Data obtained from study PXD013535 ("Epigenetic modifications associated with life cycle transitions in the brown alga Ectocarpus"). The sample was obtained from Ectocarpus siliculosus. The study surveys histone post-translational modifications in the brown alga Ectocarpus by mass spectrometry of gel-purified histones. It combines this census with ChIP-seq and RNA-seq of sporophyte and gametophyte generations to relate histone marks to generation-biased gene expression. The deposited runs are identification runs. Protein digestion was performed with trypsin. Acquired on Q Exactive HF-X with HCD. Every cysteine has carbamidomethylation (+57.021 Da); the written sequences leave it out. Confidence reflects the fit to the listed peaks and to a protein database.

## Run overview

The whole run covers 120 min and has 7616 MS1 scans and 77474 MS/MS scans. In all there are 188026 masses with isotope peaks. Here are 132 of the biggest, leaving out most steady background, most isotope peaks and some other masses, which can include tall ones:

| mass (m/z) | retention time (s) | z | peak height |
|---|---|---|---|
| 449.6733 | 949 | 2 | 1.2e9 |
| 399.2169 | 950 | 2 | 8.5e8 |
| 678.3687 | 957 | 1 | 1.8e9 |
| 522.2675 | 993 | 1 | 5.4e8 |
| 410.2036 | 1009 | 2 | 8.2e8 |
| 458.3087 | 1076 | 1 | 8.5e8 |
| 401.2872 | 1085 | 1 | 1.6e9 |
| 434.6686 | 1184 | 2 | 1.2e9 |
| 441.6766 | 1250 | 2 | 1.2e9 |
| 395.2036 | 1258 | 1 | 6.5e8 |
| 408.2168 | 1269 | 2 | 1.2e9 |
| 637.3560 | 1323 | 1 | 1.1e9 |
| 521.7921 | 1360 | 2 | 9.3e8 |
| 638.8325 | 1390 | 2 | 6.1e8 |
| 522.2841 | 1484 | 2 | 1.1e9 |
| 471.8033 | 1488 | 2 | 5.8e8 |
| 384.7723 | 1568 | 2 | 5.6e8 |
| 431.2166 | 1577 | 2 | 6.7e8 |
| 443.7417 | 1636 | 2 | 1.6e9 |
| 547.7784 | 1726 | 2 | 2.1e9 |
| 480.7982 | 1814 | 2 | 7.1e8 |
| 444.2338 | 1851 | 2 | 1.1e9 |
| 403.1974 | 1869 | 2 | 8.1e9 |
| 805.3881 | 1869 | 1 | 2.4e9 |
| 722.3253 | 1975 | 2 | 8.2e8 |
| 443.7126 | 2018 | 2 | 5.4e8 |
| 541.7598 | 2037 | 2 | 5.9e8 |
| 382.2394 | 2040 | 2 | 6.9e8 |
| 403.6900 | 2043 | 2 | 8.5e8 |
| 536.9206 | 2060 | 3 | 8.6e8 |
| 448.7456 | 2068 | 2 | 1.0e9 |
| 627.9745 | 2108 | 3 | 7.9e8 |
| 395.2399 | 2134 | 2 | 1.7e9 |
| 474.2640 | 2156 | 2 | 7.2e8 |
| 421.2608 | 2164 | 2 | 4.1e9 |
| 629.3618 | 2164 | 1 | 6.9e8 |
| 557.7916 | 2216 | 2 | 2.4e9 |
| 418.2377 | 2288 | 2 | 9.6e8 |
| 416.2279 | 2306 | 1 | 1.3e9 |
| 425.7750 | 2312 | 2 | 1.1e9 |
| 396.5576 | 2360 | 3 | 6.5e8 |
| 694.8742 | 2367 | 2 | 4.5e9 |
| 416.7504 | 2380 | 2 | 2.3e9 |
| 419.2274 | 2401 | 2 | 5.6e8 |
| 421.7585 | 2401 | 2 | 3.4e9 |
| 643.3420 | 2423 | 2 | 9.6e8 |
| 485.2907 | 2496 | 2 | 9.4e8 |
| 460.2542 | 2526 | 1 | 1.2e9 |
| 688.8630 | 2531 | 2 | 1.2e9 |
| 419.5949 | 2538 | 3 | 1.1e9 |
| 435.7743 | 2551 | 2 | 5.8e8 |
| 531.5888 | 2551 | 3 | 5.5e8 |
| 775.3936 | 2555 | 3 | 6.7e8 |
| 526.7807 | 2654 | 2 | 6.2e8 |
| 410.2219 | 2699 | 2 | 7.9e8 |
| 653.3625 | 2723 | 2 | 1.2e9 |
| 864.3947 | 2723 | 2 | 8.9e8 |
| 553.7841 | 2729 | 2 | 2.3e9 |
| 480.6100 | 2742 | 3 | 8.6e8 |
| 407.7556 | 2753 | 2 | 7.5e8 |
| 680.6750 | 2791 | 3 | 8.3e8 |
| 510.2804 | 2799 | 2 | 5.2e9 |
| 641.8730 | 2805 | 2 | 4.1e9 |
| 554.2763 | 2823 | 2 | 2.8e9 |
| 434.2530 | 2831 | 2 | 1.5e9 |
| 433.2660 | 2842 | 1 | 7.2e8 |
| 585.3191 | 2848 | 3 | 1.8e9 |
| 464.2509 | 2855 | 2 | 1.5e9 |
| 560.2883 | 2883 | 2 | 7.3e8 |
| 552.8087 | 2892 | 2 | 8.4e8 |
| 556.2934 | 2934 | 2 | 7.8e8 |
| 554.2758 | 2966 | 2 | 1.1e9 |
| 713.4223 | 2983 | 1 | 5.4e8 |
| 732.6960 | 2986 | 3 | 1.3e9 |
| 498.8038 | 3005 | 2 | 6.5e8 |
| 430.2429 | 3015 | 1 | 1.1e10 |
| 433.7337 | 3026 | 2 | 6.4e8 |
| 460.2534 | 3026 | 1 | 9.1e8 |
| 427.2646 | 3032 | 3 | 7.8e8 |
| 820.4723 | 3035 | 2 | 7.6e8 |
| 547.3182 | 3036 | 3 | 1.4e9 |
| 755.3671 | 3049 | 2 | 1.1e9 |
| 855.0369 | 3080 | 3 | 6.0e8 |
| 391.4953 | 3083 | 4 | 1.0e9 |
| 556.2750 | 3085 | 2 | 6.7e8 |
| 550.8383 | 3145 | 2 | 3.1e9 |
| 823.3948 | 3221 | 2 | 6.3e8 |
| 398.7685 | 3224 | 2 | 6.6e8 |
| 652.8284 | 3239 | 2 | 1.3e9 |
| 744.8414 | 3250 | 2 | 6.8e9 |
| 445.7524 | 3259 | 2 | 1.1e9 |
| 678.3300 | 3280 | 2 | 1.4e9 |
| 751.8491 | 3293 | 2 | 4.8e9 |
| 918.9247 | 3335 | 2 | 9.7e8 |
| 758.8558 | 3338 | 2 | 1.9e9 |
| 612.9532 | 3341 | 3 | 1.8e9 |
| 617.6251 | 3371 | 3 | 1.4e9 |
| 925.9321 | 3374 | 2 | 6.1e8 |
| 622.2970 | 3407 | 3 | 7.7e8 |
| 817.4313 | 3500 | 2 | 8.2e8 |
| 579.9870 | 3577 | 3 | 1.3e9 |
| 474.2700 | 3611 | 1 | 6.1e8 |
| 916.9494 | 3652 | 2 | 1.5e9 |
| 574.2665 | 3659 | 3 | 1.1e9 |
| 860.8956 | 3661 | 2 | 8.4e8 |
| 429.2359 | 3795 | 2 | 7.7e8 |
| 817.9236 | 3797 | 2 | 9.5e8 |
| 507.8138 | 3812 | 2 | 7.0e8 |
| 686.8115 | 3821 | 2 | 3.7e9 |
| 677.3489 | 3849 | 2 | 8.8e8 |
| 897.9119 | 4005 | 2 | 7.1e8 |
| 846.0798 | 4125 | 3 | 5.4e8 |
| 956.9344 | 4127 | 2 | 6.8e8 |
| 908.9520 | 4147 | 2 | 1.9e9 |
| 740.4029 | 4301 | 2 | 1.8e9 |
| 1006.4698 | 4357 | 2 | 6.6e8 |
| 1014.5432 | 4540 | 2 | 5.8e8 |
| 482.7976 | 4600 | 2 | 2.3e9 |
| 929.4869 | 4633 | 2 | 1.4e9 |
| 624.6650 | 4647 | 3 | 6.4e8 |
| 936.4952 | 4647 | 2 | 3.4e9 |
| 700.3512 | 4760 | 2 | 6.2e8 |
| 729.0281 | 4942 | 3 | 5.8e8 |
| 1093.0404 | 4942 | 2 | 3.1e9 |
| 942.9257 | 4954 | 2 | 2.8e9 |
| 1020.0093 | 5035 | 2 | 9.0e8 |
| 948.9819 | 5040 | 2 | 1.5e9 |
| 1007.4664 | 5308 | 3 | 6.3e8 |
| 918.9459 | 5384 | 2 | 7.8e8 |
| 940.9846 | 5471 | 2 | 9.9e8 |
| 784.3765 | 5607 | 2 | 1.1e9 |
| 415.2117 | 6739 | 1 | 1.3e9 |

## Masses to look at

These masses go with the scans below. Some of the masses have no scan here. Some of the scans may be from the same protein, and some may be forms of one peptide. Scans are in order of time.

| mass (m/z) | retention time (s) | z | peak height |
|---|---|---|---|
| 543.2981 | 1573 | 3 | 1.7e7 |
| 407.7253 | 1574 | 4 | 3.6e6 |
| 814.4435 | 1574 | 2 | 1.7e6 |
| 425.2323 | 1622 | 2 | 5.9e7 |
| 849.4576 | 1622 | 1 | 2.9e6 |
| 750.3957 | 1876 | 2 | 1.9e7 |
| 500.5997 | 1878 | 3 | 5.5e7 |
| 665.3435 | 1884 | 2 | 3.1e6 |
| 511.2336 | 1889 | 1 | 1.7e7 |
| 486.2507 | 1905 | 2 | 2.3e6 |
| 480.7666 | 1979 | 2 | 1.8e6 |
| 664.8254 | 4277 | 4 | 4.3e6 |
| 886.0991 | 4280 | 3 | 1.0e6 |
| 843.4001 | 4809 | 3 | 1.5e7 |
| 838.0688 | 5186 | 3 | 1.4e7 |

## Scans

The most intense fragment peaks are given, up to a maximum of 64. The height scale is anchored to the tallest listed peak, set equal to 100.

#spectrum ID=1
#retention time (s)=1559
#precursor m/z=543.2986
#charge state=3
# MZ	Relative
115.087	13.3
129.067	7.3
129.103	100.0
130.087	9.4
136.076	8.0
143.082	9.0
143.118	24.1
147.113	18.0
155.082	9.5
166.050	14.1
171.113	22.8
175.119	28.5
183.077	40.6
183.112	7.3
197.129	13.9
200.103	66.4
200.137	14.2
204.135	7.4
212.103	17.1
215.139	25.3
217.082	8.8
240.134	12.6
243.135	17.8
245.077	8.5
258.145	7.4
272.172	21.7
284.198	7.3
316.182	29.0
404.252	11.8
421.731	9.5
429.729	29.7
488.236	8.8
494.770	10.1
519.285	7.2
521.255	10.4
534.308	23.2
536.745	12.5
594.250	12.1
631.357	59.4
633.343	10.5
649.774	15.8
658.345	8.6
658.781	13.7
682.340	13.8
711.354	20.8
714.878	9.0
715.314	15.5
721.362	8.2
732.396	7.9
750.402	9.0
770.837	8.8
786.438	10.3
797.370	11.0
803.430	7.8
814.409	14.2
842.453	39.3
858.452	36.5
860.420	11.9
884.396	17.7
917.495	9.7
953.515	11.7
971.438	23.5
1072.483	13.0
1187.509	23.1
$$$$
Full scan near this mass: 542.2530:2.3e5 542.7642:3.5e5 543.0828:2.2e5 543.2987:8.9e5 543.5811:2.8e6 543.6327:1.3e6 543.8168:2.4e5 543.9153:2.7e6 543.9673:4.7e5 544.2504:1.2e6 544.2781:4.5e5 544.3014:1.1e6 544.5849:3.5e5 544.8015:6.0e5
Matched peaks:
175.119  y(1)
534.308  y(4)
631.357  y(5)
316.182  y(5)++
842.453  y(7)
421.731  y(7)++
714.878  y(12)++
750.402  y(13)++
200.137  b(2)
786.438  b(7)
183.112  b(2)-NH3
488.236  TEKE internal
136.076  immonium Y
Top hit: KAVTEKEPNPPVYR, 90%
From: Ribosomal protein L18 (Esi_0321_0011, D8LL36)

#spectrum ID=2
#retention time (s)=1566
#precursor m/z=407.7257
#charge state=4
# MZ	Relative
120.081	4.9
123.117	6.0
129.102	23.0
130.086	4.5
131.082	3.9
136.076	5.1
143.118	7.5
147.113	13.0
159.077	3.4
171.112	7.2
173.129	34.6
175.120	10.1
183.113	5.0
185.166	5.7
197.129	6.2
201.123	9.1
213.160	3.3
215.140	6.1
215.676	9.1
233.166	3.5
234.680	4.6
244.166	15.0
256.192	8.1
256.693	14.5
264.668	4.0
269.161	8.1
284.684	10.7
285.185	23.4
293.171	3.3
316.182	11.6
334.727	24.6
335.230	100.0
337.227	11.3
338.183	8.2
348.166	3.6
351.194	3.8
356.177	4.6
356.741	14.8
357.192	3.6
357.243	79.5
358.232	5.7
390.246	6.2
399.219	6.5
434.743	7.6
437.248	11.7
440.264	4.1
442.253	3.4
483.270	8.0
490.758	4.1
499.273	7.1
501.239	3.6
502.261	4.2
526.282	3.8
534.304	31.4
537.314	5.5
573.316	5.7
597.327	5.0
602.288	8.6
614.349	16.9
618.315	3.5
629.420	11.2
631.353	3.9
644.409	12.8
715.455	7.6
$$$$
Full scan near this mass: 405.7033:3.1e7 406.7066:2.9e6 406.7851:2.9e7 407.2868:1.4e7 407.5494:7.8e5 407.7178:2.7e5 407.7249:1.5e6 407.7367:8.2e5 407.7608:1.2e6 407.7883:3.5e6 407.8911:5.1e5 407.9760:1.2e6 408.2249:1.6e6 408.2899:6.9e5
The same neutral mass as scan 1, in a different charge state and at about the same time. Shared peaks include scan 1's y(1), y(4), y(5) and y(5)++.
Matched peaks:
175.120  y(1)
338.183  y(2)
437.248  y(3)
534.304  y(4)
631.353  y(5)
316.182  y(5)++
442.253  b(8)++
499.273  b(9)++
183.113  b(2)-NH3
490.758  b(9)-NH3++
136.076  immonium Y
Top hit: KAVTEKEPNPPVYR, 90%
From: Ribosomal protein L18 (Esi_0321_0011, D8LL36)

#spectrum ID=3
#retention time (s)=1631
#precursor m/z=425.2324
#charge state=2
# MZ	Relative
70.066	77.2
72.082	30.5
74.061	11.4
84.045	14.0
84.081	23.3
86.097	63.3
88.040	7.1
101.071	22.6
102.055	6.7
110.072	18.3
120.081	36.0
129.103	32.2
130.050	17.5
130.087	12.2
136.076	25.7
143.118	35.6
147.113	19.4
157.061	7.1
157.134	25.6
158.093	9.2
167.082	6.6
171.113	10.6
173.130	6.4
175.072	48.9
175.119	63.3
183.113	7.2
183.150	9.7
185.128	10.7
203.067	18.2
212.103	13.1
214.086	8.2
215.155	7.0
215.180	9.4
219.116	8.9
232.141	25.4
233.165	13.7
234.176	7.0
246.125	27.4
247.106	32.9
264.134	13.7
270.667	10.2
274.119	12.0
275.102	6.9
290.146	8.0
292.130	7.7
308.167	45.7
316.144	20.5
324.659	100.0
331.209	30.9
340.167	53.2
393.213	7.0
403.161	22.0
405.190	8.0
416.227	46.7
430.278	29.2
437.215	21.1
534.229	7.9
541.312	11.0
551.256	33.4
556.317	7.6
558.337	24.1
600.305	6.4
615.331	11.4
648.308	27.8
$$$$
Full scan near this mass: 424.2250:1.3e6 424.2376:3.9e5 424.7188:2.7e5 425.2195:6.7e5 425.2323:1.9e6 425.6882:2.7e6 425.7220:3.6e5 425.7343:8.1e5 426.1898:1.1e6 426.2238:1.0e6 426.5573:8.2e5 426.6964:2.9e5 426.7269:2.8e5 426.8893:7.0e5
Matched peaks:
175.119  y(1)
232.141  y(2)
331.209  y(3)
430.278  y(4)
558.337  y(5)
292.130  b(2)
158.093  y(1)-NH3
541.312  y(5)-NH3
274.119  b(2)-H2O
275.102  b(2)-NH3
403.161  b(3)-NH3
101.071  a(1)
264.134  a(2)
416.227  precursor-H2O++
72.082  immonium V
84.045  immonium Q-NH3
136.076  immonium Y
Top hit: QYQVVGR, 98%
From: Ribosomal protein L18 (Esi_0321_0011, D8LL36)

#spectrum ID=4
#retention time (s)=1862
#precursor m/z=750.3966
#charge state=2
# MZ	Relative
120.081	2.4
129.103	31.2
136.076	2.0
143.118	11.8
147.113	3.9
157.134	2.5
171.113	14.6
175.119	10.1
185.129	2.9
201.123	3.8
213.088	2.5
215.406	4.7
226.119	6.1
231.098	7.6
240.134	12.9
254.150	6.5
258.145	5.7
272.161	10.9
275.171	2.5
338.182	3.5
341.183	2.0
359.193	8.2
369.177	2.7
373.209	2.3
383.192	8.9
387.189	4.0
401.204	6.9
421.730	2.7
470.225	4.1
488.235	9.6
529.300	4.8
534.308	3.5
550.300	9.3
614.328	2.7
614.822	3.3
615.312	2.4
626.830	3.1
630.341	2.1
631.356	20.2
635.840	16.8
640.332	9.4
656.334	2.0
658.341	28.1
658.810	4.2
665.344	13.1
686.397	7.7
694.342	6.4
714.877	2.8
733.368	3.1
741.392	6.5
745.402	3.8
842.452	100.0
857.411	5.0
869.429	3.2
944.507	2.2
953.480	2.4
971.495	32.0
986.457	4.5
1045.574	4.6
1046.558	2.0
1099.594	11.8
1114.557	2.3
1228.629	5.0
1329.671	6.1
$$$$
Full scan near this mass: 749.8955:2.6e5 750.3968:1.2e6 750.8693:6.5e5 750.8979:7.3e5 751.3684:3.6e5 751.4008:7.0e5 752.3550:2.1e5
Compared with scan 2, this peptide measures about 128.10 Da lighter. Shared peaks include that scan's y(1), y(2), y(4) and y(5).
Matched peaks:
175.119  y(1)
338.182  y(2)
534.308  y(4)
631.356  y(5)
745.402  y(6)
373.209  y(6)++
842.452  y(7)
421.730  y(7)++
971.495  y(8)
1099.594  y(9)
550.300  y(9)++
1228.629  y(10)
614.822  y(10)++
1329.671  y(11)
665.344  y(11)++
714.877  y(12)++
171.113  b(2)
272.161  b(3)
401.204  b(4)
529.300  b(5)
658.341  b(6)
869.429  b(8)
614.328  y(5)-NH3
953.480  y(8)-H2O
656.334  y(11)-H2O++
254.150  b(3)-H2O
383.192  b(4)-H2O
640.332  b(6)-H2O
143.118  a(2)
741.392  precursor-H2O++
201.123  VT internal
213.088  TE-H2O internal
231.098  TE internal
240.134  EK-H2O internal
258.145  EK internal
341.183  TEK-H2O internal
359.193  TEK internal
369.177  EKE-H2O internal
387.189  EKE internal
488.235  TEKE internal
136.076  immonium Y
Top hit: AVTEKEPNPPVYR, 99%
From: Ribosomal protein L18 (Esi_0321_0011, D8LL36)

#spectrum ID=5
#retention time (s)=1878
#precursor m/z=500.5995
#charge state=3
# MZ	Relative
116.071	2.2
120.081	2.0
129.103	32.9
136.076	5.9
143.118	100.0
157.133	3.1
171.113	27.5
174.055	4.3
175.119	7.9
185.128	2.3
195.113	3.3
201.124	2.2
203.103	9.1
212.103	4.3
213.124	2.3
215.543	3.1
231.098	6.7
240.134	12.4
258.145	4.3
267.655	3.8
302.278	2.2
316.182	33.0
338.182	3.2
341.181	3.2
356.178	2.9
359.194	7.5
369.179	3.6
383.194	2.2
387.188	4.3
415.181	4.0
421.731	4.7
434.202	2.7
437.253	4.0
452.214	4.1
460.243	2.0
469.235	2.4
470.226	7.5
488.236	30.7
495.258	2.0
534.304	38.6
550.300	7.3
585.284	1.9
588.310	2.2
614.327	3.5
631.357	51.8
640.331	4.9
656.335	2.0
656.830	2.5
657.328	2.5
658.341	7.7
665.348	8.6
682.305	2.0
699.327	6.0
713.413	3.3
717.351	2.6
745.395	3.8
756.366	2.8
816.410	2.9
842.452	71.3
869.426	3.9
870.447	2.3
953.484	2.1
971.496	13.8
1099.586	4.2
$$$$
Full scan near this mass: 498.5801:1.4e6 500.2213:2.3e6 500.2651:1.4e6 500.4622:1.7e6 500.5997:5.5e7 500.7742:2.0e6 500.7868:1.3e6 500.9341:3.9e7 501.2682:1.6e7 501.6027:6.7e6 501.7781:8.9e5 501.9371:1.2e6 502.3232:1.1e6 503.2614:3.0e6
The same neutral mass as scan 4, in a different charge state and at about the same time. Recurring here: that scan's y(5), y(6), y(7), y(7)++, y(8), y(9), y(9)++ and y(11)++.
Matched peaks:
175.119  y(1)
338.182  y(2)
437.253  y(3)
534.304  y(4)
267.655  y(4)++
631.357  y(5)
316.182  y(5)++
745.395  y(6)
842.452  y(7)
421.731  y(7)++
971.496  y(8)
1099.586  y(9)
550.300  y(9)++
665.348  y(11)++
171.113  b(2)
658.341  b(6)
614.327  y(5)-NH3
953.484  y(8)-H2O
656.335  y(11)-H2O++
656.830  y(11)-NH3++
383.194  b(4)-H2O
640.331  b(6)-H2O
143.118  a(2)
195.113  PP internal
201.124  VT internal
203.103  TE-CO internal
212.103  PN internal
231.098  TE internal
240.134  EK-H2O internal
258.145  EK internal
341.181  TEK-H2O internal
359.194  TEK internal
369.179  EKE-H2O internal
387.188  EKE internal
488.236  TEKE internal
136.076  immonium Y
657.328  y(11)-NH3++ isotope
Top hit: AVTEKEPNPPVYR, 99%
From: Ribosomal protein L18 (Esi_0321_0011, D8LL36)

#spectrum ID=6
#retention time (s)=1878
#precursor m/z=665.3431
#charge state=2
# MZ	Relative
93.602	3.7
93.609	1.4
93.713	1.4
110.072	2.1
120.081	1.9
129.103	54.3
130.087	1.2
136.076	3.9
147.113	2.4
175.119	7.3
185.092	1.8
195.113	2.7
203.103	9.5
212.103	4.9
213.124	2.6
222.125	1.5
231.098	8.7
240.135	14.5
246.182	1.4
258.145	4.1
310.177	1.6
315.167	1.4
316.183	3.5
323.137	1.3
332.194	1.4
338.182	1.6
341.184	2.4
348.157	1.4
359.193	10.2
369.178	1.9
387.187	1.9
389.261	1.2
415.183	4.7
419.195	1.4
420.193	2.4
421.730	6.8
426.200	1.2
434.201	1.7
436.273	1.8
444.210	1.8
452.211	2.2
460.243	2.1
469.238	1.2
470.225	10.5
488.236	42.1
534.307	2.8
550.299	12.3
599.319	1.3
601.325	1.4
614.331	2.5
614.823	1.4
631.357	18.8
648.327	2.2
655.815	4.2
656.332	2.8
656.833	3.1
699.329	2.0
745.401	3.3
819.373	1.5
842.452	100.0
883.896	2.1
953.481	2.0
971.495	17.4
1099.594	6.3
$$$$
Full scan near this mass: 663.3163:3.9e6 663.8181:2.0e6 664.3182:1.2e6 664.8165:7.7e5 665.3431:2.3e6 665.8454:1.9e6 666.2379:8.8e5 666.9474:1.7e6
Compared with scan 5, this peptide measures about 170.11 Da lighter. Shared peaks include scan 5's y(5), y(5)++, y(6), y(7), y(7)++, y(8), y(9) and y(9)++. Moved by the same mass: scan 5's b(6) to 488.236 (b(4) here).
Matched peaks:
175.119  y(1)
338.182  y(2)
534.307  y(4)
631.357  y(5)
316.183  y(5)++
745.401  y(6)
842.452  y(7)
421.730  y(7)++
971.495  y(8)
1099.594  y(9)
550.299  y(9)++
614.823  y(10)++
231.098  b(2)
359.193  b(3)
488.236  b(4)
699.329  b(6)
614.331  y(5)-NH3
953.481  y(8)-H2O
341.184  b(3)-H2O
470.225  b(4)-H2O
203.103  a(2)
460.243  a(4)
656.332  precursor-H2O++
656.833  precursor-NH3++
195.113  PP internal
212.103  PN internal
240.135  EK-H2O internal
258.145  EK internal
369.178  EKE-H2O internal
387.187  EKE internal
469.238  KEPN internal
136.076  immonium Y
Top hit: TEKEPNPPVYR, 99%
From: Ribosomal protein L18 (Esi_0321_0011, D8LL36)

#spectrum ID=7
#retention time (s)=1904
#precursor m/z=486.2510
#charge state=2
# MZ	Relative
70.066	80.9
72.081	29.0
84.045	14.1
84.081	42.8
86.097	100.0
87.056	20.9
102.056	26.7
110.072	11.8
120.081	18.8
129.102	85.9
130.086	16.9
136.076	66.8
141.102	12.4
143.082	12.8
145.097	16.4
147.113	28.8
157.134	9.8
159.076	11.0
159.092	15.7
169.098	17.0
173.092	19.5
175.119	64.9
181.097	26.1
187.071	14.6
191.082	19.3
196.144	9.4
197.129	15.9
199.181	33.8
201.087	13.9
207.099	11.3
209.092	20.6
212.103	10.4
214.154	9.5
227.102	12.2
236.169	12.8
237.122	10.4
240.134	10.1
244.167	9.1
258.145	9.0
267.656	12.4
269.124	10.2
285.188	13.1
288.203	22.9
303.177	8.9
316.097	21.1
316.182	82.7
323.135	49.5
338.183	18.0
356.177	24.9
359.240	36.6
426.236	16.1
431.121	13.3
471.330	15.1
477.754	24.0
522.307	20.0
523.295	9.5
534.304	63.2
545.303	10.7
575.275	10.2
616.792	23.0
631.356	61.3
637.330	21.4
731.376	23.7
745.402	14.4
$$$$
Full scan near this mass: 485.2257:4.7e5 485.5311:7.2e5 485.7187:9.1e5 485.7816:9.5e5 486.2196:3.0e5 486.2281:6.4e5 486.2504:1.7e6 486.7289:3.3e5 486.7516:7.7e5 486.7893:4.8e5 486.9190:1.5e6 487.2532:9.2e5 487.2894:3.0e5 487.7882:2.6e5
Compared with scan 6, this peptide measures about 358.18 Da lighter. Recurring here: scan 6's y(1), y(2), y(4), y(5), y(5)++ and y(6).
Matched peaks:
175.119  y(1)
338.183  y(2)
534.304  y(4)
267.656  y(4)++
631.356  y(5)
316.182  y(5)++
745.402  y(6)
227.102  b(2)
209.092  b(2)-H2O
323.135  b(3)-H2O
102.056  a(1)
70.066  immonium P
72.081  immonium V
84.045  immonium E-H2O
87.056  immonium N
136.076  immonium Y
Top hit: EPNPPVYR, 75%
From: Ribosomal protein L18 (Esi_0321_0011, D8LL36), if the peptide is right

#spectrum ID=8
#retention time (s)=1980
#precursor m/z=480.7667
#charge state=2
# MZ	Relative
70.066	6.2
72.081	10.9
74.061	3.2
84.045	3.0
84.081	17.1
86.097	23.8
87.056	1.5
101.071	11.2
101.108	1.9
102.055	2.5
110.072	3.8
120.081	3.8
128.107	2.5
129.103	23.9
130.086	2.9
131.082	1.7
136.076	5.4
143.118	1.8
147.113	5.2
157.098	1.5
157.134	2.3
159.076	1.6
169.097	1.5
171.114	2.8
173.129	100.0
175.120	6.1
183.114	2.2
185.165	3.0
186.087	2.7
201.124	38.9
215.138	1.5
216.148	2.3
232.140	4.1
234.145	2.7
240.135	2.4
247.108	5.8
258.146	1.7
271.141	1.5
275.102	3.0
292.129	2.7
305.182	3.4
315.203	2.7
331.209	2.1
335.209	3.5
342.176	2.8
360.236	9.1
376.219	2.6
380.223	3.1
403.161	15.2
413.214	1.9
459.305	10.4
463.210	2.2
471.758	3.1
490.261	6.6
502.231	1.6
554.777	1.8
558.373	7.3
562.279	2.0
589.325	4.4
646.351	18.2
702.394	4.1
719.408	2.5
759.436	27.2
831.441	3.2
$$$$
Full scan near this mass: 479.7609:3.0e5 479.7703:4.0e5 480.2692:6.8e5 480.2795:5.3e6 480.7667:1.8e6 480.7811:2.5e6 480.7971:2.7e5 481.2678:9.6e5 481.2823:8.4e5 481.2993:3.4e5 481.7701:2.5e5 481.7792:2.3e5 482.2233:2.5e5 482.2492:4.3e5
Matched peaks:
147.113  y(1)
360.236  y(3)
459.305  y(4)
558.373  y(5)
275.102  b(2)
403.161  b(3)
502.231  b(4)
129.103  y(1)-H2O
130.086  y(1)-NH3
335.209  y(6)-NH3++
84.045  a(1)
247.108  a(2)
471.758  precursor-H2O++
72.081  immonium V
84.081  immonium K-NH3
101.071  immonium Q
101.108  immonium K
136.076  immonium Y
Top hit: (-17.03)-QYQVVGRK, 99%
From: Ribosomal protein L18 (Esi_0321_0011, D8LL36)
Probably mixed in: TVLGVNAASK/2 at m/z 480.28, with b(2) 201.124, y(2) 234.145, y(3) 305.182, y(4) 376.219, y(5) 490.261, y(7) 646.351, y(8) 759.436

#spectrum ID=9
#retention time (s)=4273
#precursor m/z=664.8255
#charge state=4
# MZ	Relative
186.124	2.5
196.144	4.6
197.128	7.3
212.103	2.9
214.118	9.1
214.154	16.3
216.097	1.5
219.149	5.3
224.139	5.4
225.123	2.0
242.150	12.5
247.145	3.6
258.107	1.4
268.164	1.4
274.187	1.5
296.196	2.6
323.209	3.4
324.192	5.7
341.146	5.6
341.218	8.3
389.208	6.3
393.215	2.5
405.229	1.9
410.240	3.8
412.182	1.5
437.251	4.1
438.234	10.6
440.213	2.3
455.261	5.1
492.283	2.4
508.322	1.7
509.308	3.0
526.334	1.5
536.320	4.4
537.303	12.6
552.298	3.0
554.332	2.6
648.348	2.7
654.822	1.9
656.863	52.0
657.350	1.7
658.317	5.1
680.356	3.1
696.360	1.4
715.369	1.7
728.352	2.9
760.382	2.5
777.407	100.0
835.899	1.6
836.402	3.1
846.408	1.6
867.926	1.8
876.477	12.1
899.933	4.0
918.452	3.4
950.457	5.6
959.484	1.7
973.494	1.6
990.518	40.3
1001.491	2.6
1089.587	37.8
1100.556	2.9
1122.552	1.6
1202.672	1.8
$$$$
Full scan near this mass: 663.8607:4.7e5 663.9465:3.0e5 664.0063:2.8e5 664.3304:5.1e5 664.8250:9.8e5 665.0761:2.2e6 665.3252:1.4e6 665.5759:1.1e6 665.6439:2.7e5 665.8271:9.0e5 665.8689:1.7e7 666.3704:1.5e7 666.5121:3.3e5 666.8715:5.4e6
Matched peaks:
715.369  y(5)
846.408  y(6)
959.484  y(7)
1122.552  y(8)
654.822  y(9)++
728.352  y(10)++
835.899  y(12)++
899.933  y(14)++
950.457  y(15)++
247.145  b(2)
658.317  b(6)
696.360  y(10)-CH4SO++
867.926  y(14)-CH4SO++
918.452  y(15)-CH4SO++
219.149  a(2)
836.402  y(12)++ isotope
Top hit: VFAPNEVTGASQFWYLMHQM(+15.99)RK, 85%; VFAPNEVTGASQFWYLM(+15.99)HQMRK, 5%
From: Ribosomal protein L18 (Esi_0321_0011, D8LL36)

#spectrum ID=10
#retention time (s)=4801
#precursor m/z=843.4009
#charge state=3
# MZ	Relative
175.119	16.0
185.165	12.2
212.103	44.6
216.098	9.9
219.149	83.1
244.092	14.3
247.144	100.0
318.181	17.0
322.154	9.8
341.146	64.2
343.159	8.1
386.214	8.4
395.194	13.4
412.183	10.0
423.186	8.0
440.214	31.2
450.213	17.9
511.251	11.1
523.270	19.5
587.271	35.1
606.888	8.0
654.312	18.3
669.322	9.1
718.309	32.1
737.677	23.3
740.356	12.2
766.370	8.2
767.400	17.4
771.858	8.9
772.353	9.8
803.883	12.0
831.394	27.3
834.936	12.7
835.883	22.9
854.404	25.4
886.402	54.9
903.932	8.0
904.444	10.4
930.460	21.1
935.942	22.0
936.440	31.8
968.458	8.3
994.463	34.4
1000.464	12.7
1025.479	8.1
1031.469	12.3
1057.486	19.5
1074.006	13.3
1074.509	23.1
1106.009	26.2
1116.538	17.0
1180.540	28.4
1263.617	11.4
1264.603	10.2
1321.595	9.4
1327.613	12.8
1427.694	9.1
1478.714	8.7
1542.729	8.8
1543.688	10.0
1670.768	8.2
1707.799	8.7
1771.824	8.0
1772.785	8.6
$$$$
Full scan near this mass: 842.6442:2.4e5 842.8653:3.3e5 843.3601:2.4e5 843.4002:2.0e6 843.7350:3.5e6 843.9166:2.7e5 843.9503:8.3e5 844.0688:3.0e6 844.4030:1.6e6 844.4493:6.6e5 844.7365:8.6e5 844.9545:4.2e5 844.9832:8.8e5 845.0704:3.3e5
Against scan 9, the neutral mass is about 128.09 Da lighter. The peaks in common include scan 9's b(2). Moved by the same mass, divided by the ion's charge: that scan's y(5) to 587.271 (y(4) here), y(6) to 718.309 (y(5) here), y(7) to 831.394 (y(6) here), y(8) to 994.463 (y(7) here), y(12)++ to 771.858 (y(11)++ here).
Matched peaks:
175.119  y(1)
322.154  y(2)
450.213  y(3)
587.271  y(4)
718.309  y(5)
831.394  y(6)
994.463  y(7)
1180.540  y(8)
1327.613  y(9)
771.858  y(11)++
1670.768  y(13)
835.883  y(13)++
1771.824  y(14)
886.402  y(14)++
935.942  y(15)++
1000.464  y(16)++
1057.486  y(17)++
1106.009  y(18)++
737.677  y(18)+++
247.144  b(2)
318.181  b(3)
386.214  y(3)-CH4SO
523.270  y(4)-CH4SO
654.312  y(5)-CH4SO
767.400  y(6)-CH4SO
930.460  y(7)-CH4SO
1116.538  y(8)-CH4SO
1263.617  y(9)-CH4SO
803.883  y(13)-CH4SO++
1707.799  y(14)-CH4SO
854.404  y(14)-CH4SO++
968.458  y(16)-CH4SO++
1025.479  y(17)-CH4SO++
1074.006  y(18)-CH4SO++
740.356  b(7)-NH3
1031.469  b(18)-NH3++
219.149  a(2)
1264.603  precursor++
212.103  PN internal
216.098  SQ internal
244.092  NE internal
341.146  PNE internal
343.159  NEV internal
412.183  APNE internal
440.214  PNEV internal
772.353  y(11)++ isotope
936.440  y(15)++ isotope
1074.509  y(18)-CH4SO++ isotope
Top hit: VFAPNEVTGASQFWYLMHQM(+15.99)R, 99%
From: Ribosomal protein L18 (Esi_0321_0011, D8LL36)

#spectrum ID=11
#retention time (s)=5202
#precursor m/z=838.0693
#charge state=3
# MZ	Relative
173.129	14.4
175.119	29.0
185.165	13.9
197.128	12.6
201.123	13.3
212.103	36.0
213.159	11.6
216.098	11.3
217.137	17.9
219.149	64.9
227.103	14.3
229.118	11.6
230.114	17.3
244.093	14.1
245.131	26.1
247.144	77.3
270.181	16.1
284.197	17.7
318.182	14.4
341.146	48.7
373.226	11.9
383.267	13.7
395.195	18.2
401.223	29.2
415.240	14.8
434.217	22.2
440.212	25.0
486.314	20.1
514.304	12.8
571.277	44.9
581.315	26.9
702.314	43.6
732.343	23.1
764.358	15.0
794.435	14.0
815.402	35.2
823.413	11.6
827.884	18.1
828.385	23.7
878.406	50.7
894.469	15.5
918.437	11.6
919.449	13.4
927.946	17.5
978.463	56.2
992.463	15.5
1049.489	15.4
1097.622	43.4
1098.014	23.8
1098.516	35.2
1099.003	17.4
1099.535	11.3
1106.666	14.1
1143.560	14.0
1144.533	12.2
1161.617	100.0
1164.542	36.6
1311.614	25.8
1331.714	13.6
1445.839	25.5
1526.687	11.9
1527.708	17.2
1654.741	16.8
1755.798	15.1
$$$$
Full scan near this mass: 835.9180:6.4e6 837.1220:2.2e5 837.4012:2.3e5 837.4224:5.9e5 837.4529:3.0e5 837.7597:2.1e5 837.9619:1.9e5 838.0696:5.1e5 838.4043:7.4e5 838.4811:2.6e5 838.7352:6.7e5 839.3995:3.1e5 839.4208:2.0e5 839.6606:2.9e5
Against scan 10, this peptide measures about 15.99 Da lighter. The peaks in common include scan 10's b(2), b(3) and y(1). Moved by the same mass: scan 10's y(3) to 434.217, y(4) to 571.277, y(5) to 702.314, y(6) to 815.402, y(7) to 978.463.
Matched peaks:
175.119  y(1)
434.217  y(3)
571.277  y(4)
702.314  y(5)
815.402  y(6)
978.463  y(7)
1164.542  y(8)
1311.614  y(9)
1526.687  y(11)
1654.741  y(13)
827.884  y(13)++
1755.798  y(14)
878.406  y(14)++
927.946  y(15)++
992.463  y(16)++
1049.489  y(17)++
1098.014  y(18)++
732.343  y(18)+++
247.144  b(2)
318.182  b(3)
415.240  b(4)
219.149  a(2)
173.129  VT-CO internal
201.123  VT internal
212.103  PN internal
216.098  SQ internal
217.137  LM-CO internal
229.118  EV internal
230.114  TGA internal
244.093  NE internal
245.131  LM internal
341.146  PNE internal
440.212  PNEV internal
828.385  y(13)++ isotope
1098.516  y(18)++ isotope
Top hit: VFAPNEVTGASQFWYLMHQMR, 99%
From: Ribosomal protein L18 (Esi_0321_0011, D8LL36)

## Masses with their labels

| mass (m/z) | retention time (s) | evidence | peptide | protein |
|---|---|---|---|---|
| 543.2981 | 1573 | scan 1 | KAVTEKEPNPPVYR | Ribosomal protein L18 (D8LL36) |
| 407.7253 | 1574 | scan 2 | KAVTEKEPNPPVYR | Ribosomal protein L18 (D8LL36) |
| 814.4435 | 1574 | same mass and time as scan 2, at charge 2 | KAVTEKEPNPPVYR | Ribosomal protein L18 (D8LL36) |
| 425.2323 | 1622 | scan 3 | QYQVVGR | Ribosomal protein L18 (D8LL36) |
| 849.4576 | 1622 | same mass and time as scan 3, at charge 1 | QYQVVGR | Ribosomal protein L18 (D8LL36) |
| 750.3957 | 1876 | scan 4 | AVTEKEPNPPVYR | Ribosomal protein L18 (D8LL36) |
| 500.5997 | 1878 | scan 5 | AVTEKEPNPPVYR | Ribosomal protein L18 (D8LL36) |
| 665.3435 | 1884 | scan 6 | TEKEPNPPVYR | Ribosomal protein L18 (D8LL36) |
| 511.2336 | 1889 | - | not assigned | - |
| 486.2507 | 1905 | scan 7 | EPNPPVYR (uncertain) | Ribosomal protein L18 (D8LL36), if the peptide is right |
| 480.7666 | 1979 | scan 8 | (-17.03)-QYQVVGRK | Ribosomal protein L18 (D8LL36) |
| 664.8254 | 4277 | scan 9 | VFAPNEVTGASQFWYLMHQM(+15.99)RK (site uncertain) | Ribosomal protein L18 (D8LL36) |
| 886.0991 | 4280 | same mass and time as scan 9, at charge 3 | VFAPNEVTGASQFWYLMHQM(+15.99)RK (site uncertain) | Ribosomal protein L18 (D8LL36) |
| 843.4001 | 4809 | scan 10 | VFAPNEVTGASQFWYLMHQM(+15.99)R | Ribosomal protein L18 (D8LL36) |
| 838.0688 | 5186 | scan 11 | VFAPNEVTGASQFWYLMHQMR | Ribosomal protein L18 (D8LL36) |

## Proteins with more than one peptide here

- Scans 1, 2, 3, 4, 5, 6, 8, 9, 10 and 11: 7 peptides of Ribosomal protein L18 (Esi_0321_0011, D8LL36). These scans cover residues 67-87 and 90-111 of its 238 residues. Scan 7 may belong here too.